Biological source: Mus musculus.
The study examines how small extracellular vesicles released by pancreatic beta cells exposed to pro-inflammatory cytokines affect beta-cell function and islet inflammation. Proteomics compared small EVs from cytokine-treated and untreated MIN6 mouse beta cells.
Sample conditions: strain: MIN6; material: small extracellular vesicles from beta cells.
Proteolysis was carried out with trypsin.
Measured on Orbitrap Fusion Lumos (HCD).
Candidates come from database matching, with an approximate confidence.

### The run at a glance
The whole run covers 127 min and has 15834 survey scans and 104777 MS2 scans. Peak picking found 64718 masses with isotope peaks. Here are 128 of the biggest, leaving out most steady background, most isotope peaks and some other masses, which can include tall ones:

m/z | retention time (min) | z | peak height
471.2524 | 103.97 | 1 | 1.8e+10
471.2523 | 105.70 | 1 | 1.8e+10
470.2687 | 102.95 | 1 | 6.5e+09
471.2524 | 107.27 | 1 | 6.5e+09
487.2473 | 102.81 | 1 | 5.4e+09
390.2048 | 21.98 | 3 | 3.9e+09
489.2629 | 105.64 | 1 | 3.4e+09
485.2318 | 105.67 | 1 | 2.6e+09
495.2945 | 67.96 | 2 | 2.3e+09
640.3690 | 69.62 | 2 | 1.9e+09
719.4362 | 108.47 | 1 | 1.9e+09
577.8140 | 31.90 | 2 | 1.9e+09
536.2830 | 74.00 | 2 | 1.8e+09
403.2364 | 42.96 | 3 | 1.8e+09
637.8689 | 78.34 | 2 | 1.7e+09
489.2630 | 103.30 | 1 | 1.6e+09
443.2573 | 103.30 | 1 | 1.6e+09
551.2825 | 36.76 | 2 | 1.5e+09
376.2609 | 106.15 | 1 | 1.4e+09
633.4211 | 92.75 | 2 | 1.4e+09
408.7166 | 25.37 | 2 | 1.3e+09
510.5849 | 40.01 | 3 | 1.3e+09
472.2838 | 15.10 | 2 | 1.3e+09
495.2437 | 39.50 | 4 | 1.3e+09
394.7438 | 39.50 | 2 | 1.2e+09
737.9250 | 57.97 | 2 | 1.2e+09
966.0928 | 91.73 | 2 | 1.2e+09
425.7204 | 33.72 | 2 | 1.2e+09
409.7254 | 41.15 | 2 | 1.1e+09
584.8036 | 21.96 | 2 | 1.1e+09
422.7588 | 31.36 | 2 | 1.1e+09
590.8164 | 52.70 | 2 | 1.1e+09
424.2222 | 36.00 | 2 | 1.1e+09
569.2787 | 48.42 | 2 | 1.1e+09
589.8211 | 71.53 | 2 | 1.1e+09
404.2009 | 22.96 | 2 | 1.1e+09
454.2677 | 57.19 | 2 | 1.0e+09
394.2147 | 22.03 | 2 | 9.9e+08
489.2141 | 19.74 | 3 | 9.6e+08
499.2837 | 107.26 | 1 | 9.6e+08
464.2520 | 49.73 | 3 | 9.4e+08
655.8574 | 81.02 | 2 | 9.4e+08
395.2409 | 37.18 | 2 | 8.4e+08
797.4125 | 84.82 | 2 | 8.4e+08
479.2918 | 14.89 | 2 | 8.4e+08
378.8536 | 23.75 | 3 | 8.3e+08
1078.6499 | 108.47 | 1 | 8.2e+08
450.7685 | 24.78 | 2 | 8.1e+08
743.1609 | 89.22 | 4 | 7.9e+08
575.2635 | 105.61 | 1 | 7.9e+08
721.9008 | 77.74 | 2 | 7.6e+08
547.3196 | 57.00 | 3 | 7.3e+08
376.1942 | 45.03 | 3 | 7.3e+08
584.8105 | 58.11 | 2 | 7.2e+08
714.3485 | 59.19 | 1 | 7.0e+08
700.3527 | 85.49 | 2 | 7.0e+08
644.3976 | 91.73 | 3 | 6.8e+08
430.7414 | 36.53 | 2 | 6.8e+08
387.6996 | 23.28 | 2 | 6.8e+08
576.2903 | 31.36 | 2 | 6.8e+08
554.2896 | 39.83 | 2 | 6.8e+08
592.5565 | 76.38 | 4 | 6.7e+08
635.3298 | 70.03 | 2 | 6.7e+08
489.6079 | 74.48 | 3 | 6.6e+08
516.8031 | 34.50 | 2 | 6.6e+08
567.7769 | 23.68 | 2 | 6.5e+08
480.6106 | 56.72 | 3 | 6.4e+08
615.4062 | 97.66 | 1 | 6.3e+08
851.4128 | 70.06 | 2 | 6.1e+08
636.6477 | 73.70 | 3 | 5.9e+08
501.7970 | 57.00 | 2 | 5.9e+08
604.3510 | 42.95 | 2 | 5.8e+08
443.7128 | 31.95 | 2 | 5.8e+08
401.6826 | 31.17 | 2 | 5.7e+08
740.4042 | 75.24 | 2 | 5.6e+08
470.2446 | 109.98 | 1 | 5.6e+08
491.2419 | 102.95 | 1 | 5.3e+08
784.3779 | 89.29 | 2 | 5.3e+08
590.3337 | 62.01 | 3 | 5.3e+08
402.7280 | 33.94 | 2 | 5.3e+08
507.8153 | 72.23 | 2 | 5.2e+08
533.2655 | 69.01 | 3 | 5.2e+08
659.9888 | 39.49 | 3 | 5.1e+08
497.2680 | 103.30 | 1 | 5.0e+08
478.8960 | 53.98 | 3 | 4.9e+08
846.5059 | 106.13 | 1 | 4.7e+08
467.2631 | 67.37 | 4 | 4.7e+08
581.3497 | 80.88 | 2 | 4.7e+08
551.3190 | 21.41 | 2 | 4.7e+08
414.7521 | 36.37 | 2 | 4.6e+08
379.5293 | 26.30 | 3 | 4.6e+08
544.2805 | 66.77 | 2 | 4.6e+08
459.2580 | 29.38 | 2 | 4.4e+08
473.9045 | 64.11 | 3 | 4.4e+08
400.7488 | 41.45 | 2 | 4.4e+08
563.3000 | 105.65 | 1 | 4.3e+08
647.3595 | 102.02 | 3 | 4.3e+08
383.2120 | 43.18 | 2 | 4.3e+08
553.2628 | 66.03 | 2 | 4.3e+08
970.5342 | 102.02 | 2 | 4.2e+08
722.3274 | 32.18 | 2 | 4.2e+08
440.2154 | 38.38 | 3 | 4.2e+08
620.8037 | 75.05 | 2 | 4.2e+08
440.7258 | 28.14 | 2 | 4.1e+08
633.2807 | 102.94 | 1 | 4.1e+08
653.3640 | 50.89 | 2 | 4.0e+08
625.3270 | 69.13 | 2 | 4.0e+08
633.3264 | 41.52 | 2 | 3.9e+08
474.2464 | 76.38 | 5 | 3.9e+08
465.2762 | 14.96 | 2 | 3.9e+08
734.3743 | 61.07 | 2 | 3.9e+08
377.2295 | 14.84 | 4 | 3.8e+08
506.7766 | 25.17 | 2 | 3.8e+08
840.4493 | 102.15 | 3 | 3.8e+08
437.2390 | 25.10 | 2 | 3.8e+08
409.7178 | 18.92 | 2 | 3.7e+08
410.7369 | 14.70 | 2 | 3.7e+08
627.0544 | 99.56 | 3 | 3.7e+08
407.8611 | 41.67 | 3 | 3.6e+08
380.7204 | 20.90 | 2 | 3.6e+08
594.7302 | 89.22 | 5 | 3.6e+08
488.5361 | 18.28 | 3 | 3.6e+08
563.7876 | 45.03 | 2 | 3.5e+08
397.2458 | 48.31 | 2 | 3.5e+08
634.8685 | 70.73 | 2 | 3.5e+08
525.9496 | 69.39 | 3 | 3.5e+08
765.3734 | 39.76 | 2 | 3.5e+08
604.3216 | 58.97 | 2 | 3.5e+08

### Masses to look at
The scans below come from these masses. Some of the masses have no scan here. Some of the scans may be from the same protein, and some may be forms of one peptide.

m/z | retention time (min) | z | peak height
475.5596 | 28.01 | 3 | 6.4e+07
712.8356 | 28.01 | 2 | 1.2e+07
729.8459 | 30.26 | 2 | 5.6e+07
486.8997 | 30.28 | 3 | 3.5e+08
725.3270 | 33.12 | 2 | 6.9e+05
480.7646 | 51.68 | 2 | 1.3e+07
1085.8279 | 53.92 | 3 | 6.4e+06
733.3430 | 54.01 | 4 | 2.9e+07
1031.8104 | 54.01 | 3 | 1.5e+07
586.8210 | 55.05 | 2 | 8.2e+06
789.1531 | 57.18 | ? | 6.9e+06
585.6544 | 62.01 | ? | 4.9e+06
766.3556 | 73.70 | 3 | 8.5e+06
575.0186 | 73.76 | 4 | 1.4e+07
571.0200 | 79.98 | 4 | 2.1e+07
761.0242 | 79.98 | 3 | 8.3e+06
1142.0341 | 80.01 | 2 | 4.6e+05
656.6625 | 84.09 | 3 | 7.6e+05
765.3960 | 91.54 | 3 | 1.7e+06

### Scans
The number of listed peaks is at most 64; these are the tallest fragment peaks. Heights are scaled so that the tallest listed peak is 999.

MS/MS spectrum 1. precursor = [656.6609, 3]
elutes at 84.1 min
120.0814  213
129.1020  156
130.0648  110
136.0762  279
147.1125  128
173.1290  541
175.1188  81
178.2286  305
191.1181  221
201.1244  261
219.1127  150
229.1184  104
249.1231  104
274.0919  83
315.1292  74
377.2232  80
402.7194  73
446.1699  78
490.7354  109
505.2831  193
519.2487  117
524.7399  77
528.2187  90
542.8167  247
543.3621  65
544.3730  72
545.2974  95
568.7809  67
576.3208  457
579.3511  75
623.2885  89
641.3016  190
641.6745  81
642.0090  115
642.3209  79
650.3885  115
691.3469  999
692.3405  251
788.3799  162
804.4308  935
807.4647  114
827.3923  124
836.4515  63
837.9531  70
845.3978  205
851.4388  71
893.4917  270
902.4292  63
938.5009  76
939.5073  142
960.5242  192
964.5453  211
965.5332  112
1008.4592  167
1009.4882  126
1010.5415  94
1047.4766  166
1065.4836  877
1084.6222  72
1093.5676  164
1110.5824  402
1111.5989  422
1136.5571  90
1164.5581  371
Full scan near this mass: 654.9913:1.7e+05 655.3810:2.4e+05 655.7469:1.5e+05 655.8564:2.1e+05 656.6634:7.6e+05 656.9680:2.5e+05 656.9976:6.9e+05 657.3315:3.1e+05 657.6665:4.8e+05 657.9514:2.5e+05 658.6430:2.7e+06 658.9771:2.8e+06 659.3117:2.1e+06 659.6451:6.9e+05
Likeliest peptide: EFNHLFGYGVLDAGAMVK - 99%
From: Neuroendocrine convertase 2 (Pcsk2, P21661)
Ions assigned: 691.35 -> y(7), 804.43 -> y(8), 1065.48 -> b(9), 576.32 -> y(6), 1164.56 -> b(10), 136.08 -> imm. Y, 201.12 -> internal LD-CO, 120.08 -> imm. F, 845.40 -> b(7), 505.28 -> y(5), 960.52 -> y(10), 641.30 -> b(5), 1008.46 -> b(8), 1047.48 -> b(9)-H2O, 788.38 -> b(6), 129.10 -> y(1)-H2O, 147.11 -> y(1), 827.39 -> b(7)-H2O, 229.12 -> internal LD, 249.12 -> a(2), 528.22 -> b(4), 1136.56 -> a(10), 623.29 -> b(5)-H2O, 377.22 -> y(3), 315.13 -> internal DAGA, 402.72 -> y(8) 2+, 902.43 -> b(17)-H2O 2+

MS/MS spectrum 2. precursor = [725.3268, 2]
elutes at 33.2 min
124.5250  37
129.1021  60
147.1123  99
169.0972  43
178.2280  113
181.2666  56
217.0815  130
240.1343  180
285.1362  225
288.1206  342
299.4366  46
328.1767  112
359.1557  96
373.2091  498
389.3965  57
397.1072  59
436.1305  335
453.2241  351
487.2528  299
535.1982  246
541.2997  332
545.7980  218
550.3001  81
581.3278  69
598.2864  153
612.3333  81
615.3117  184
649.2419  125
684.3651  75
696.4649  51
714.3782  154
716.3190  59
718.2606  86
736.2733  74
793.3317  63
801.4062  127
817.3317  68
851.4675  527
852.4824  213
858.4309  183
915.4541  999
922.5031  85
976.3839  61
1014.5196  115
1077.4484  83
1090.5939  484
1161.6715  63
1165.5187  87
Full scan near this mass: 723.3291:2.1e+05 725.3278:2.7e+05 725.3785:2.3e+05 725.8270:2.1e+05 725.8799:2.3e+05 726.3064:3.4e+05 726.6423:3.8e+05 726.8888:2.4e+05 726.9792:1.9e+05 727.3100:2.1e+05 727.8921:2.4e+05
Likeliest peptide: FHC(+47.98)VGGSVQNPEK - 90%
From: Neuroendocrine convertase 2 (Pcsk2, P21661)
Ions assigned: 915.45 -> y(9), 373.21 -> y(3), 436.13 -> b(3), 487.25 -> y(4), 535.20 -> b(4), 285.14 -> b(2), 615.31 -> y(5), 858.43 -> y(8), 714.38 -> y(6), 598.29 -> y(5)-NH3, 801.41 -> y(7), 649.24 -> b(6), 1014.52 -> y(10), 147.11 -> y(1), 1165.52 -> y(11), 718.26 -> b(7)-H2O, 1077.45 -> b(10), 736.27 -> b(7), 817.33 -> b(8)-H2O, 129.10 -> y(1)-H2O, 716.32 -> precursor-H2O 2+

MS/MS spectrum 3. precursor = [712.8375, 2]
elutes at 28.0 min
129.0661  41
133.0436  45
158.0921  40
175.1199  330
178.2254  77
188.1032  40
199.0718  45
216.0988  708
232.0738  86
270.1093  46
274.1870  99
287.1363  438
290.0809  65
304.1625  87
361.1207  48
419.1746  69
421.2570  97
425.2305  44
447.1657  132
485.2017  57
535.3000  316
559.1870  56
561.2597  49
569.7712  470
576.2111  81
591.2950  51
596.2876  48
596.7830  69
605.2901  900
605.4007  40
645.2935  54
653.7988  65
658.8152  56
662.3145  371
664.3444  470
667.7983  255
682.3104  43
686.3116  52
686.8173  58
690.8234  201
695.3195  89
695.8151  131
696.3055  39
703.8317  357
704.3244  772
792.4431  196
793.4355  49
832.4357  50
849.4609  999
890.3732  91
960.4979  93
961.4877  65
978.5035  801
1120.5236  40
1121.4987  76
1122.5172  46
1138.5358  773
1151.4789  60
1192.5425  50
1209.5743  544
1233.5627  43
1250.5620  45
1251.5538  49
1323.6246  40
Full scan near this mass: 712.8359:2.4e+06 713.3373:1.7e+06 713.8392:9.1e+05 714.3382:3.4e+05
Likeliest peptide: TNAC(+57.02)EGKENFVR - 99%
From: Neuroendocrine convertase 2 (Pcsk2, P21661)
Ions assigned: 849.46 -> y(7), 605.29 -> y(10) 2+, 978.50 -> y(8), 1138.54 -> y(9), 704.32 -> precursor-NH3 2+, 216.10 -> b(2), 1209.57 -> y(10), 569.77 -> y(9) 2+, 664.34 -> y(5), 287.14 -> b(3), 662.31 -> y(11) 2+, 703.83 -> precursor-H2O 2+, 175.12 -> y(1), 535.30 -> y(4), 792.44 -> y(6), 447.17 -> b(4), 274.19 -> y(2), 421.26 -> y(3), 960.50 -> y(8)-H2O, 890.37 -> b(8), 232.07 -> internal AC(+57.02), 576.21 -> b(5), 1121.50 -> y(9)-NH3, 419.17 -> a(4), 596.78 -> y(10)-NH3 2+, 653.80 -> y(11)-NH3 2+, 290.08 -> internal C(+57.02)E, 1151.48 -> b(10), 559.19 -> b(5)-NH3, 1192.54 -> y(10)-NH3, 832.44 -> y(7)-NH3, 561.26 -> y(9)-NH3 2+, 361.12 -> internal AC(+57.02)E, 596.29 -> y(10)-H2O 2+, 270.11 -> b(3)-NH3, 199.07 -> b(2)-NH3, 1250.56 -> b(11), 133.04 -> imm. C(cam), 425.23 -> y(7) 2+, 158.09 -> y(1)-NH3, 1323.62 -> y(11), 1120.52 -> y(9)-H2O, 188.10 -> a(2)

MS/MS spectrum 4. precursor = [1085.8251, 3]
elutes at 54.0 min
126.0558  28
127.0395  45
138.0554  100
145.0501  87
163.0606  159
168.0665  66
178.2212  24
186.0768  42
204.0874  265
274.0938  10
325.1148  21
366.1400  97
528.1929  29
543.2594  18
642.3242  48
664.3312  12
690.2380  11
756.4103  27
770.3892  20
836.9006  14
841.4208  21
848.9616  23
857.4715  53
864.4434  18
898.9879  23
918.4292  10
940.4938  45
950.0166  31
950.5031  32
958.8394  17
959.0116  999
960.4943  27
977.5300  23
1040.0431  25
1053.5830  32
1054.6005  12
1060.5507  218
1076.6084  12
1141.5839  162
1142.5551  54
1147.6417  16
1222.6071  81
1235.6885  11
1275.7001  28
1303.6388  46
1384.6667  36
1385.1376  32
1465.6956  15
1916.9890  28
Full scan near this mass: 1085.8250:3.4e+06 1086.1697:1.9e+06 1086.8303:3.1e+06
Likeliest peptide: YLEHVQAVITVN(+1540.53)ATR as its M+1 isotope - 90%
From: Neuroendocrine convertase 2 (Pcsk2, P21661)
Ions assigned: 959.01 -> Y1 2+, 204.09 -> oxonium HexNAc, 1060.55 -> Y2 2+, 1141.58 -> Y3 2+, 138.06 -> oxonium HexNAc fragment, 366.14 -> oxonium HexHexNAc, 1222.61 -> Y4 2+, 168.07 -> oxonium HexNAc-2H2O, 857.47 -> Y0 2+, 642.32 -> b(5), 1303.64 -> Y5 2+, 940.49 -> b(8), 186.08 -> oxonium HexNAc-H2O, 1053.58 -> b(9), 528.19 -> oxonium Hex2HexNAc, 1916.99 -> Y1, 841.42 -> b(7), 770.39 -> b(6), 543.26 -> b(4), 1054.60 -> y(10)-H2O, 1235.69 -> b(11)-H2O

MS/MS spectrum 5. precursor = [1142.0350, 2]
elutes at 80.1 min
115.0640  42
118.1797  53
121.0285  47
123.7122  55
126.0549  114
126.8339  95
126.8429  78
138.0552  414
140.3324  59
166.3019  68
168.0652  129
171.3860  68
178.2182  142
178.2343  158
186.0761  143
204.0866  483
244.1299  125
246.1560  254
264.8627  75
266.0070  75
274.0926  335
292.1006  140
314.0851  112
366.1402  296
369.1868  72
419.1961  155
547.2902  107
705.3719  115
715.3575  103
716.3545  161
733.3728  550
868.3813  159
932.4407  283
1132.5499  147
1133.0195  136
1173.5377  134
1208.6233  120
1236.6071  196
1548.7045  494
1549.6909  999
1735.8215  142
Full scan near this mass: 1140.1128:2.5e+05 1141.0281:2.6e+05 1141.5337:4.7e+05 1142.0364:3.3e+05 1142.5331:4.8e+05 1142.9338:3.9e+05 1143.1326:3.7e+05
Likeliest peptide: VGFDKWPFMTTHTWGEDAR as its M+2 isotope - 90%
From: Neuroendocrine convertase 2 (Pcsk2, P21661)
Ions assigned: 733.37 -> b(6), 1548.70 -> y(13), 246.16 -> y(2), 716.35 -> b(6)-NH3, 419.20 -> b(4), 1173.54 -> y(10), 705.37 -> a(6), 547.29 -> b(5), 715.36 -> b(6)-H2O

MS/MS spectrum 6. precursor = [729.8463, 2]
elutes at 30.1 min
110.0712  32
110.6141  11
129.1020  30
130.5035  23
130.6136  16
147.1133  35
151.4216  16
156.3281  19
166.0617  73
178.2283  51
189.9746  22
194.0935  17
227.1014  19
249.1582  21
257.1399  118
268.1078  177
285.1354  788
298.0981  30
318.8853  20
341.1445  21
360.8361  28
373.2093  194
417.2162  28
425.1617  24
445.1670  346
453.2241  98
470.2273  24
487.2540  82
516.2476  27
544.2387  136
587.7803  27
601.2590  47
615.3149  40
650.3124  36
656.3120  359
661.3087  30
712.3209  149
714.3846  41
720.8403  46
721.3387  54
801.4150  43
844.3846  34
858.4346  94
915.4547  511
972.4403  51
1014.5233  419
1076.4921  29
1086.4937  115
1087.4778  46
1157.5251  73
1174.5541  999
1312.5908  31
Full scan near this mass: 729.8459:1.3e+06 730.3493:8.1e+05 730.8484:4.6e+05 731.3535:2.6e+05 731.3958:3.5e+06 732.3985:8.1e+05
Against scan 2, the neutral mass is about 9.04 Da heavier. Shared peaks include scan 2's y(3), y(4), y(5), y(6), y(7), y(8), y(9) and y(10). Moved by the same mass: that scan's b(3) to 445.17, b(4) to 544.24, b(10) to 1086.49, y(11) to 1174.55.
Likeliest peptide: FHC(+57.02)VGGSVQNPEK - 99%
From: Neuroendocrine convertase 2 (Pcsk2, P21661)
Ions assigned: 1174.55 -> y(11), 285.14 -> b(2), 915.45 -> y(9), 1014.52 -> y(10), 656.31 -> y(12) 2+, 445.17 -> b(3), 373.21 -> y(3), 544.24 -> b(4), 257.14 -> a(2), 1086.49 -> b(10), 858.43 -> y(8), 487.25 -> y(4), 1157.53 -> y(11)-NH3, 721.34 -> precursor-NH3 2+, 972.44 -> b(9), 601.26 -> b(5), 720.84 -> precursor-H2O 2+, 801.42 -> y(7), 714.38 -> y(6), 615.31 -> y(5), 147.11 -> y(1), 844.38 -> b(8), 110.07 -> imm. H, 1312.59 -> b(12), 129.10 -> y(1)-H2O, 298.10 -> internal HC(+57.02), 587.78 -> y(11) 2+, 470.23 -> y(4)-NH3, 341.14 -> internal NPE, 227.10 -> internal PE

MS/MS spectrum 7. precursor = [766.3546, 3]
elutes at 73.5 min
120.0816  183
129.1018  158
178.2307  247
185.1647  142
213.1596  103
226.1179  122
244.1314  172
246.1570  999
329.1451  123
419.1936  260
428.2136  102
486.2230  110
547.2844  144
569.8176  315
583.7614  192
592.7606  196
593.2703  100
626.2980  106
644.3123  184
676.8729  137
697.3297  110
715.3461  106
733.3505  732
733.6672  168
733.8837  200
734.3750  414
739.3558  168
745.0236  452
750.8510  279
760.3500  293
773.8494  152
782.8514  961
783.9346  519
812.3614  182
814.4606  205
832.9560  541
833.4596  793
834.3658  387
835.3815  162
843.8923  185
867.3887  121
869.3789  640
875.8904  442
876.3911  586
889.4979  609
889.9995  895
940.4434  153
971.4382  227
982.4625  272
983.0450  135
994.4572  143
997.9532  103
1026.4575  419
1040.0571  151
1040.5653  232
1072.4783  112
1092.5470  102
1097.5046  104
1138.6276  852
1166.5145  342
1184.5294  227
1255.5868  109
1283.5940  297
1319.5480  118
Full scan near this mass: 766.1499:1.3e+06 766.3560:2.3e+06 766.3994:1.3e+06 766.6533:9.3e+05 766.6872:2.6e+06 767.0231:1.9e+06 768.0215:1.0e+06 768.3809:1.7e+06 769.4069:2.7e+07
Likeliest peptide: VGFDKWPFM(+15.99)TTHTWGEDAR - 90%
From: Neuroendocrine convertase 2 (Pcsk2, P21661)
Ions assigned: 246.16 -> y(2), 782.85 -> b(13) 2+, 876.39 -> b(14) 2+ 13C, 745.02 -> precursor-CH4SO 3+, 875.89 -> b(14) 2+, 1026.46 -> b(17) 2+, 834.37 -> y(7), 760.35 -> precursor-H2O 3+, 419.19 -> b(4), 971.44 -> y(8), 120.08 -> imm. F, 129.10 -> a(2), 773.85 -> b(13)-H2O 2+, 547.28 -> b(5), 867.39 -> b(14)-NH3 2+, 1072.48 -> y(9), 486.22 -> y(8) 2+, 715.35 -> b(6)-H2O

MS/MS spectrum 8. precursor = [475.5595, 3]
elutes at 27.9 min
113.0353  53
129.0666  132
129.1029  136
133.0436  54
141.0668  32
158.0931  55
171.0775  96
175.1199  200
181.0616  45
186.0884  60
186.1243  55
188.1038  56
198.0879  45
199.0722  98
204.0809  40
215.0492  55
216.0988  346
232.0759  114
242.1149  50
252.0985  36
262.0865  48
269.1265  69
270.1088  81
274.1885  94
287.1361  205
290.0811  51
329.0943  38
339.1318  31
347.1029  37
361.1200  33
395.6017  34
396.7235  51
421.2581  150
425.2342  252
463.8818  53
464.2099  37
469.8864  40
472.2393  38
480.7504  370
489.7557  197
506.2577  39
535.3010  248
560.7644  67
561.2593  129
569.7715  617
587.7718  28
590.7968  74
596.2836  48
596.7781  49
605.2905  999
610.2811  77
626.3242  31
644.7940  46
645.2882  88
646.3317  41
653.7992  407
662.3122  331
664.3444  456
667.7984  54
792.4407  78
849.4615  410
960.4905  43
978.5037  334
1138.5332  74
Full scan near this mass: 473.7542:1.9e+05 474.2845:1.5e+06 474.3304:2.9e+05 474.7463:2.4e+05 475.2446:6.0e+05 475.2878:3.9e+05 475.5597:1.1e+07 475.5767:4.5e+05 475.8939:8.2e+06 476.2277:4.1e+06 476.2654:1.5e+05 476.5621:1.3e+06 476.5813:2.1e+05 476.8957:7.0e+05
The same neutral mass as scan 3, in a different charge state and at about the same time. Shared peaks include scan 3's y(6), y(7), y(7) 2+, y(8), y(9), y(9) 2+, y(10) 2+ and y(11) 2+.
Likeliest peptide: TNAC(+57.02)EGKENFVR - 99%
From: Neuroendocrine convertase 2 (Pcsk2, P21661)
Ions assigned: 605.29 -> y(10) 2+, 569.77 -> y(9) 2+, 664.34 -> y(5), 849.46 -> y(7), 653.80 -> y(11)-NH3 2+, 480.75 -> y(8)-H2O 2+, 216.10 -> b(2), 978.50 -> y(8), 662.31 -> y(11) 2+, 425.23 -> y(7) 2+, 535.30 -> y(4), 287.14 -> b(3), 175.12 -> y(1), 489.76 -> y(8) 2+, 421.26 -> y(3), 561.26 -> y(9)-NH3 2+, 232.08 -> internal AC(+57.02), 199.07 -> b(2)-NH3, 274.19 -> y(2), 270.11 -> b(3)-NH3, 792.44 -> y(6), 1138.53 -> y(9), 269.13 -> b(3)-H2O, 560.76 -> y(9)-H2O 2+, 186.09 -> internal NA, 188.10 -> a(2), 186.12 -> internal GK, 158.09 -> y(1)-NH3, 133.04 -> imm. C(cam), 396.72 -> y(6) 2+, 290.08 -> internal C(+57.02)E, 596.78 -> y(10)-NH3 2+, 262.09 -> internal C(+57.02)E-CO, 596.28 -> y(10)-H2O 2+, 198.09 -> b(2)-H2O, 960.49 -> y(8)-H2O, 646.33 -> y(5)-H2O, 469.89 -> precursor-NH3 3+, 204.08 -> internal AC(+57.02)-CO, 329.09 -> internal C(+57.02)EG-H2O, 347.10 -> internal C(+57.02)EG, 361.12 -> internal AC(+57.02)E

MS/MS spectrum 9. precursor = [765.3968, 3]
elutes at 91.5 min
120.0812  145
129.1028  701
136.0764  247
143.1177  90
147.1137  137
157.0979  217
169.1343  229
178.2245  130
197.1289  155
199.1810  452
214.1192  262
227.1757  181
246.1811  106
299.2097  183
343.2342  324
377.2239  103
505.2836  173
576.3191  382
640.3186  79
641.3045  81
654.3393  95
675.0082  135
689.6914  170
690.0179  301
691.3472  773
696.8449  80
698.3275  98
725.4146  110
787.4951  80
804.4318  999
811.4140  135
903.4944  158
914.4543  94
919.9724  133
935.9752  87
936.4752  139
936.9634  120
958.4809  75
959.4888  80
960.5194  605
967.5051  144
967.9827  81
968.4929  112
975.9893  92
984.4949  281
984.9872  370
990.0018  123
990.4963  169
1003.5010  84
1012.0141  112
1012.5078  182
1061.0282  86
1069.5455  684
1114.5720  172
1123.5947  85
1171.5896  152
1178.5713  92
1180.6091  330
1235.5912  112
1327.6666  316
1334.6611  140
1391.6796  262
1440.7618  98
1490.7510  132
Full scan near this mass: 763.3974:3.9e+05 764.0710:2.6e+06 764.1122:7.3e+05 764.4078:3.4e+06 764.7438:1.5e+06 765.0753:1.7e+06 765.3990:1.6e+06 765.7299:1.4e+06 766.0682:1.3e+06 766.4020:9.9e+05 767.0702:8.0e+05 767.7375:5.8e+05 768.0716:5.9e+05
Compared with scan 1, this peptide measures about 326.21 Da heavier. The peaks in common include that scan's y(1), y(3), y(5), y(6), y(7), y(8) and y(10). Shifted by that mass: that scan's b(5) to 967.51 (b(9) here), b(6) to 1114.57 (b(10) here), b(7) to 1171.59 (b(11) here), b(8) to 1334.66 (b(12) here), b(9) to 1391.68 (b(13) here).
Likeliest peptide: GVGLEFNHLFGYGVLDAGAMVK - 99%
From: Neuroendocrine convertase 2 (Pcsk2, P21661)
Ions assigned: 804.43 -> y(8), 691.35 -> y(7), 129.10 -> a(2), 1069.55 -> y(20) 2+, 960.52 -> y(10), 576.32 -> y(6), 1180.61 -> y(12), 1327.67 -> y(13), 984.49 -> y(18) 2+, 214.12 -> b(3), 1391.68 -> b(13), 136.08 -> imm. Y, 157.10 -> b(2), 505.28 -> y(5), 1114.57 -> b(10), 903.49 -> y(9), 1171.59 -> b(11), 120.08 -> imm. F, 967.51 -> b(9), 1334.66 -> b(12), 147.11 -> y(1), 919.97 -> y(17) 2+, 1490.75 -> b(14), 246.18 -> y(2), 377.22 -> y(3), 1440.76 -> y(14), 975.99 -> y(18)-NH3 2+, 1061.03 -> y(20)-NH3 2+, 1123.59 -> y(11), 959.49 -> b(19) 2+

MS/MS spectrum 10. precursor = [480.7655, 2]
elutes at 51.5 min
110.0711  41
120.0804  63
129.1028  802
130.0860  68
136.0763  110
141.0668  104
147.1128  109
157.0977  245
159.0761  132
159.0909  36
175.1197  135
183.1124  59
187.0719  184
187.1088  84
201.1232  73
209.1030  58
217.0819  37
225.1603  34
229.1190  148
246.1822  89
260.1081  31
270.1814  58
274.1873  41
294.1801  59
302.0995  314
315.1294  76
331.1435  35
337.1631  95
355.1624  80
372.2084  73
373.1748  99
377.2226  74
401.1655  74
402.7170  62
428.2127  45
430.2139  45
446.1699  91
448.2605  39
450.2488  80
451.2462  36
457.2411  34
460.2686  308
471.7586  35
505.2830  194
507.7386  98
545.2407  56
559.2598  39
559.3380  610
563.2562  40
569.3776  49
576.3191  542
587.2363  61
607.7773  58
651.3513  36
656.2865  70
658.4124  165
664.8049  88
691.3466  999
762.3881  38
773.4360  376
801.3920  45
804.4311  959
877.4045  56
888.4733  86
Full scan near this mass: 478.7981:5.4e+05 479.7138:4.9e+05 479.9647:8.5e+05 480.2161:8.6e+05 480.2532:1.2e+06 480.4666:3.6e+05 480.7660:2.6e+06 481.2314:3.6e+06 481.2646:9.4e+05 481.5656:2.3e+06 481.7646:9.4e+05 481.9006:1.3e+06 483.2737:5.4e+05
Relative to scan 1, the neutral mass is about 1007.44 Da lighter. The peaks in common include that scan's y(1), y(3), y(5), y(6), y(7), y(8) and y(8) 2+.
Likeliest peptide: GVLDAGAMVK - 99%
From: Neuroendocrine convertase 2 (Pcsk2, P21661)
Ions assigned: 691.35 -> y(7), 804.43 -> y(8), 129.10 -> a(2), 576.32 -> y(6), 157.10 -> b(2), 505.28 -> y(5), 187.07 -> internal DA, 229.12 -> internal LD, 159.08 -> internal DA-CO, 147.11 -> y(1), 246.18 -> y(2), 315.13 -> internal DAGA, 377.22 -> y(3), 201.12 -> internal LD-CO, 130.09 -> y(1)-NH3, 402.72 -> y(8) 2+, 270.18 -> b(3), 448.26 -> y(4), 471.76 -> precursor-H2O 2+, 331.14 -> internal AGAM, 260.11 -> internal GAM

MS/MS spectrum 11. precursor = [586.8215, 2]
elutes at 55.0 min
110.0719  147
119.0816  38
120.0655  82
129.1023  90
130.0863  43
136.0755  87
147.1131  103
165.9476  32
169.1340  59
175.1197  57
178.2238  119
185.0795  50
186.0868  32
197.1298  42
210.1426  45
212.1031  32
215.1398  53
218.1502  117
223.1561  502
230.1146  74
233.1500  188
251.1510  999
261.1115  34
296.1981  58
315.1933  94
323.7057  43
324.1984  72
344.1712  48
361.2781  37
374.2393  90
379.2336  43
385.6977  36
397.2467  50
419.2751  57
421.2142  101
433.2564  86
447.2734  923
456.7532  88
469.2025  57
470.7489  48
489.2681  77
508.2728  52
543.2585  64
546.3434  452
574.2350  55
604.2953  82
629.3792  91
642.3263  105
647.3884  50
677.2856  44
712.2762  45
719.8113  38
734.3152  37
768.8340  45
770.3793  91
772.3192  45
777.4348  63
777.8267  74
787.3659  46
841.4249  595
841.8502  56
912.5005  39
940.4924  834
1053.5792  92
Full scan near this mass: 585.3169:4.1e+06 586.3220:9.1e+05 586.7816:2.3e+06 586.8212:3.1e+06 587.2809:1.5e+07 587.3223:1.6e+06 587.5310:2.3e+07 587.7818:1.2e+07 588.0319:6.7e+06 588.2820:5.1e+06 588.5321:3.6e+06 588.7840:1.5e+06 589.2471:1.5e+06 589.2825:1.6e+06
Likeliest peptide: YLEHVQAVIT - 99%
From: Neuroendocrine convertase 2 (Pcsk2, P21661)
Ions assigned: 940.49 -> b(8), 841.42 -> b(7), 233.15 -> y(2), 110.07 -> imm. H, 642.33 -> b(5), 421.21 -> b(7) 2+, 1053.58 -> b(9), 770.38 -> b(6), 136.08 -> imm. Y, 120.07 -> y(1), 543.26 -> b(4), 215.14 -> y(2)-H2O, 470.75 -> b(8) 2+, 912.50 -> a(8), 385.70 -> b(6) 2+

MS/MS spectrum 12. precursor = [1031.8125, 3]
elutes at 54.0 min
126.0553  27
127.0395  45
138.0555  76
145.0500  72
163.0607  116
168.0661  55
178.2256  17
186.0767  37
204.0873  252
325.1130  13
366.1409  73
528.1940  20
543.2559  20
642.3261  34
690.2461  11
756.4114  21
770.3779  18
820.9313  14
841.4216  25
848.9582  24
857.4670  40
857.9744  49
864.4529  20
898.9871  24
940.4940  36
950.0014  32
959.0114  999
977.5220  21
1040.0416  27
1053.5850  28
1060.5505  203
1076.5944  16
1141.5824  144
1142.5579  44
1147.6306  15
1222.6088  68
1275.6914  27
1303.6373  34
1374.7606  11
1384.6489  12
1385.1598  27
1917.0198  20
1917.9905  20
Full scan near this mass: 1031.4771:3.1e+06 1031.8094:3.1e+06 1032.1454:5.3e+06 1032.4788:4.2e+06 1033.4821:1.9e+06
Likeliest peptide: YLEHVQAVITVN(+1378.48)ATR as its M+1 isotope - 90%
From: Neuroendocrine convertase 2 (Pcsk2, P21661)
Ions assigned: 959.01 -> Y1 2+, 204.09 -> oxonium HexNAc, 1060.55 -> Y2 2+, 1141.58 -> Y3 2+, 138.06 -> oxonium HexNAc fragment, 366.14 -> oxonium HexHexNAc, 1222.61 -> Y4 2+, 168.07 -> oxonium HexNAc-2H2O, 857.97 -> Y0 2+ 13C, 857.47 -> Y0 2+, 186.08 -> oxonium HexNAc-H2O, 940.49 -> b(8), 642.33 -> b(5), 1303.64 -> Y5 2+, 1053.59 -> b(9), 841.42 -> b(7), 543.26 -> b(4), 1917.02 -> Y1, 528.19 -> oxonium Hex2HexNAc, 770.38 -> b(6)

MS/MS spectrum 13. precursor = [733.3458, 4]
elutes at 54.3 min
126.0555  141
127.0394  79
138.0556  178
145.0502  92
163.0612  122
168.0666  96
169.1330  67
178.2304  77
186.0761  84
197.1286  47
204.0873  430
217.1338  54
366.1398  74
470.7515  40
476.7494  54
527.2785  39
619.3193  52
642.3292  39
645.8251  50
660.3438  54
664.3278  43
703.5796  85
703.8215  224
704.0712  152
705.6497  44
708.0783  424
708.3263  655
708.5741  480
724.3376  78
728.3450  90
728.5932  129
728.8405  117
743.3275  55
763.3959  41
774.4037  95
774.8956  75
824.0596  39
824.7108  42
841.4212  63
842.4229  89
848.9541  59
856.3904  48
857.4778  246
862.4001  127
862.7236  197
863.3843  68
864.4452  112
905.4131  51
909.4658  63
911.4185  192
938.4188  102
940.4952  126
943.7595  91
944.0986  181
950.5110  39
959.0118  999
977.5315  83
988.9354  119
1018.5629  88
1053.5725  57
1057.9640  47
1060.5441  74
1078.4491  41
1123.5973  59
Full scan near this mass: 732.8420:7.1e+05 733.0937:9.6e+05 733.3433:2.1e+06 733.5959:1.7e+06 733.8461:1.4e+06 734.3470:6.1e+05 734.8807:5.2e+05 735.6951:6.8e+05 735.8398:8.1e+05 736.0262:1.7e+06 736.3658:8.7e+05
Likeliest peptide: YLEHVQAVITVN(+1216.42)ATR - 90%
From: Neuroendocrine convertase 2 (Pcsk2, P21661)
Ions assigned: 959.01 -> Y1 2+, 204.09 -> oxonium HexNAc, 857.48 -> Y0 2+, 138.06 -> oxonium HexNAc fragment, 940.50 -> b(8), 168.07 -> oxonium HexNAc-2H2O, 186.08 -> oxonium HexNAc-H2O, 366.14 -> oxonium HexHexNAc, 841.42 -> b(7), 1053.57 -> b(9), 470.75 -> b(8) 2+, 642.33 -> b(5)

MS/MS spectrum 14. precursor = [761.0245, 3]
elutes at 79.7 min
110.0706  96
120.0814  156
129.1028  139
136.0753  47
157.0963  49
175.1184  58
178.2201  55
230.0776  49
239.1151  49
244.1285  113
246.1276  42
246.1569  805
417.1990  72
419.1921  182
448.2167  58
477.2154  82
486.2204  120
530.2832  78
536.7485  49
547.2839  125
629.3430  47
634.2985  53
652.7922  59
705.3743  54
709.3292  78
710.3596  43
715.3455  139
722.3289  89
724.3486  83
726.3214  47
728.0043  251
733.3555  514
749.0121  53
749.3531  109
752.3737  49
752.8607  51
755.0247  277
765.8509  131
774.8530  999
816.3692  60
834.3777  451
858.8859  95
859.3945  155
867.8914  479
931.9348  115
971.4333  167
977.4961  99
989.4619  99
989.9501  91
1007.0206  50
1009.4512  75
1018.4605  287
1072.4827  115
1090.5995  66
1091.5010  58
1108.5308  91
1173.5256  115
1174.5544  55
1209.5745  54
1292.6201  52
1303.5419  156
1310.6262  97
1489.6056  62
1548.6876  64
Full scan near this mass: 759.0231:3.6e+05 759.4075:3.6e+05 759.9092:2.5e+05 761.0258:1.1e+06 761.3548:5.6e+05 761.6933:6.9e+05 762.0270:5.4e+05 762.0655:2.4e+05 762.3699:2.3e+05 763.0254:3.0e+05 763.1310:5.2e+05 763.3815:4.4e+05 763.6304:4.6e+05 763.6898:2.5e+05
Relative to scan 7, this peptide measures about 15.99 Da lighter. Shared peaks include scan 7's b(4), b(5), y(2), y(7), y(8), y(8) 2+ and y(9). Shifted by that mass, divided by the ion's charge: scan 7's b(14) 2+ to 867.89, b(17) 2+ to 1018.46.
Likeliest peptide: VGFDKWPFMTTHTWGEDAR - 99%
From: Neuroendocrine convertase 2 (Pcsk2, P21661)
Ions assigned: 774.85 -> y(13) 2+, 246.16 -> y(2), 733.36 -> b(6), 867.89 -> b(14) 2+, 834.38 -> y(7), 1018.46 -> b(17) 2+, 755.02 -> precursor-H2O 3+, 728.00 -> y(18) 3+, 419.19 -> b(4), 971.43 -> y(8), 120.08 -> imm. F, 859.39 -> b(14)-NH3 2+, 715.35 -> b(6)-H2O, 129.10 -> a(2), 765.85 -> b(13)-H2O 2+, 547.28 -> b(5), 486.22 -> y(8) 2+, 931.93 -> y(15) 2+, 1173.53 -> y(10), 1072.48 -> y(9), 244.13 -> internal DK, 989.46 -> y(16) 2+, 977.50 -> b(8), 1310.63 -> b(11), 110.07 -> imm. H, 858.89 -> y(14)-H2O 2+, 1108.53 -> b(9), 724.35 -> b(12) 2+, 477.22 -> y(8)-H2O 2+, 1009.45 -> b(17)-H2O 2+, 1548.69 -> y(13), 816.37 -> y(7)-H2O, 652.79 -> y(11) 2+, 1091.50 -> y(18) 2+, 175.12 -> y(1), 448.22 -> internal GFDK, 705.37 -> a(6), 1209.57 -> b(10), 1292.62 -> b(11)-H2O, 157.10 -> b(2), 239.12 -> internal TH, 536.75 -> y(9) 2+, 726.32 -> y(12) 2+

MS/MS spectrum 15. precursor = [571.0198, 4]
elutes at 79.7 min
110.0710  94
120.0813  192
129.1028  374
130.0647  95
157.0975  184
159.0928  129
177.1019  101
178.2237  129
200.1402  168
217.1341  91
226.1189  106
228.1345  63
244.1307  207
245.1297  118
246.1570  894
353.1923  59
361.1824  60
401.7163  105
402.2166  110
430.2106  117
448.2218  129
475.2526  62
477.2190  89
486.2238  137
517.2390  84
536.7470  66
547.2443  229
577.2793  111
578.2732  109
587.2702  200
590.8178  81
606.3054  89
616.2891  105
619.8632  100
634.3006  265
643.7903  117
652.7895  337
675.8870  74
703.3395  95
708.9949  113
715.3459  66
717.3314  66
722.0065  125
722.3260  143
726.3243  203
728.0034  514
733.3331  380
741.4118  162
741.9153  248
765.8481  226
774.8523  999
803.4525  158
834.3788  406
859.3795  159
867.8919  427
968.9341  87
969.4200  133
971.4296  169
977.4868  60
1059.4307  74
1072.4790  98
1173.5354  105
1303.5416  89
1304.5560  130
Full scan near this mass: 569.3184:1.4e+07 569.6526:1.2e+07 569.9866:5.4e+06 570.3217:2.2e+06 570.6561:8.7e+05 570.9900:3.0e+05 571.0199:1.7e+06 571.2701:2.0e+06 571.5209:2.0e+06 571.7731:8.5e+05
Same neutral mass as scan 14, in a different charge state and at about the same time. The peaks in common include scan 14's y(8) 2+, y(9), y(9) 2+, y(10), y(11) 2+, y(12) 2+, y(13) 2+ and y(18) 3+.
Likeliest peptide: VGFDKWPFMTTHTWGEDAR - 99%
From: Neuroendocrine convertase 2 (Pcsk2, P21661)
Ions assigned: 774.85 -> y(13) 2+, 246.16 -> y(2), 728.00 -> y(18) 3+, 834.38 -> y(7), 733.33 -> y(6), 129.10 -> a(2), 652.79 -> y(11) 2+, 547.24 -> y(5), 765.85 -> y(13)-H2O 2+, 244.13 -> internal DK, 726.32 -> y(12) 2+, 587.27 -> y(10) 2+, 120.08 -> imm. F, 157.10 -> b(2), 971.43 -> y(8), 486.22 -> y(8) 2+, 1304.56 -> y(11), 159.09 -> imm. W, 448.22 -> internal GFDK, 245.13 -> internal PF, 430.21 -> internal DKW, 643.79 -> y(11)-H2O 2+, 708.99 -> y(17) 3+, 577.28 -> internal FDKW, 578.27 -> y(10)-H2O 2+, 1173.54 -> y(10), 1072.48 -> y(9), 110.07 -> imm. H, 217.13 -> internal PF-CO, 477.22 -> y(8)-H2O 2+, 715.35 -> b(6)-H2O, 536.75 -> y(9) 2+, 977.49 -> b(8), 361.18 -> y(3)

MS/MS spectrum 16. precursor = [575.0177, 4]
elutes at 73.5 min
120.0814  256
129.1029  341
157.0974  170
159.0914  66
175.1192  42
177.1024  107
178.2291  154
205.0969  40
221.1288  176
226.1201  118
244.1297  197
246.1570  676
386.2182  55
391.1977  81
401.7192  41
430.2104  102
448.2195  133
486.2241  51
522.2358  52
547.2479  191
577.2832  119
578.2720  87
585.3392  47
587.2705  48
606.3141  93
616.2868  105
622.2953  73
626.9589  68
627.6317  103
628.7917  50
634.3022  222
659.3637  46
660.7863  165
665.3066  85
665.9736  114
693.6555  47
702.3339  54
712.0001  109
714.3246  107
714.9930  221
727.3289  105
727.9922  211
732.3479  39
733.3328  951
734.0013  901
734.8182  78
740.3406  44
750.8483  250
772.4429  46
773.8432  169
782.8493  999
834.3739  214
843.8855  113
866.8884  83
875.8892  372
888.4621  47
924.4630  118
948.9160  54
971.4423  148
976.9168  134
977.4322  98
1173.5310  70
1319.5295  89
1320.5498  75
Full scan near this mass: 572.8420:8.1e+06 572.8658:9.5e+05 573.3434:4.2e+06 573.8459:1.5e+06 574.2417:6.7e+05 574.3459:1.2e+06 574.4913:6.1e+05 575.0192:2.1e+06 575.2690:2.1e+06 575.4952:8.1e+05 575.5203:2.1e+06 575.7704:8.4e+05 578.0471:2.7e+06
Same neutral mass as scan 7, at another charge and at about the same time. Shared peaks include that scan's y(2), y(7), y(8) and y(8) 2+.
Likeliest peptide: VGFDKWPFM(+15.99)TTHTWGEDAR - 99%
From: Neuroendocrine convertase 2 (Pcsk2, P21661)
Ions assigned: 782.85 -> y(13) 2+, 733.33 -> y(6), 246.16 -> y(2), 129.10 -> a(2), 120.08 -> imm. F, 750.85 -> y(13)-CH4SO 2+, 834.37 -> y(7), 244.13 -> internal DK, 547.25 -> y(5), 157.10 -> b(2), 773.84 -> y(13)-H2O 2+, 660.79 -> y(11) 2+, 971.44 -> y(8), 448.22 -> internal GFDK, 177.10 -> internal GF-CO, 714.32 -> y(17) 3+, 430.21 -> internal DKW, 578.27 -> y(10)-H2O 2+, 665.31 -> y(16) 3+, 391.20 -> internal FDK, 1320.55 -> y(11), 1173.53 -> y(10), 626.96 -> y(15) 3+, 159.09 -> imm. W, 522.24 -> y(13) 3+, 486.22 -> y(8) 2+, 628.79 -> y(11)-CH4SO 2+, 587.27 -> y(10) 2+, 175.12 -> y(1), 205.10 -> internal GF, 732.35 -> b(12) 2+

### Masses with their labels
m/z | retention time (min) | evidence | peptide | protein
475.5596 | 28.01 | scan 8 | TNAC(+57.02)EGKENFVR | Pcsk2
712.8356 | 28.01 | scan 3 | TNAC(+57.02)EGKENFVR | Pcsk2
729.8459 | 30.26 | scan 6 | FHC(+57.02)VGGSVQNPEK | Pcsk2
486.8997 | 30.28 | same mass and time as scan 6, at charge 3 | FHC(+57.02)VGGSVQNPEK | Pcsk2
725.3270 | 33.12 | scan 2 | FHC(+47.98)VGGSVQNPEK | Pcsk2
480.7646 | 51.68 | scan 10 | GVLDAGAMVK | Pcsk2
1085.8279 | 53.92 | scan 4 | YLEHVQAVITVN(+1540.53)ATR as its M+1 isotope | Pcsk2
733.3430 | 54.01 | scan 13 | YLEHVQAVITVN(+1216.42)ATR | Pcsk2
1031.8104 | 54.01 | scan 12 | YLEHVQAVITVN(+1378.48)ATR as its M+1 isotope | Pcsk2
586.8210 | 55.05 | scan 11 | YLEHVQAVIT | Pcsk2
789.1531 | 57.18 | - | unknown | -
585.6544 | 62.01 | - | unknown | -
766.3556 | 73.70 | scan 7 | VGFDKWPFM(+15.99)TTHTWGEDAR | Pcsk2
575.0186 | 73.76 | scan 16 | VGFDKWPFM(+15.99)TTHTWGEDAR | Pcsk2
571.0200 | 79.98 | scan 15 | VGFDKWPFMTTHTWGEDAR | Pcsk2
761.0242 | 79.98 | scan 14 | VGFDKWPFMTTHTWGEDAR | Pcsk2
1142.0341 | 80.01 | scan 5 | VGFDKWPFMTTHTWGEDAR as its M+2 isotope | Pcsk2
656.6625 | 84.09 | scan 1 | EFNHLFGYGVLDAGAMVK | Pcsk2
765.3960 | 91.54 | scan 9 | GVGLEFNHLFGYGVLDAGAMVK | Pcsk2

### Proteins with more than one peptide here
- Scans 1, 2, 3, 4, 5, 6, 7, 8, 9, 10, 11, 12, 13, 14, 15 and 16: 8 peptides of Neuroendocrine convertase 2 (Pcsk2, P21661). These scans cover residues 432-453, 465-477, 490-516 and 546-564 of its 637 residues.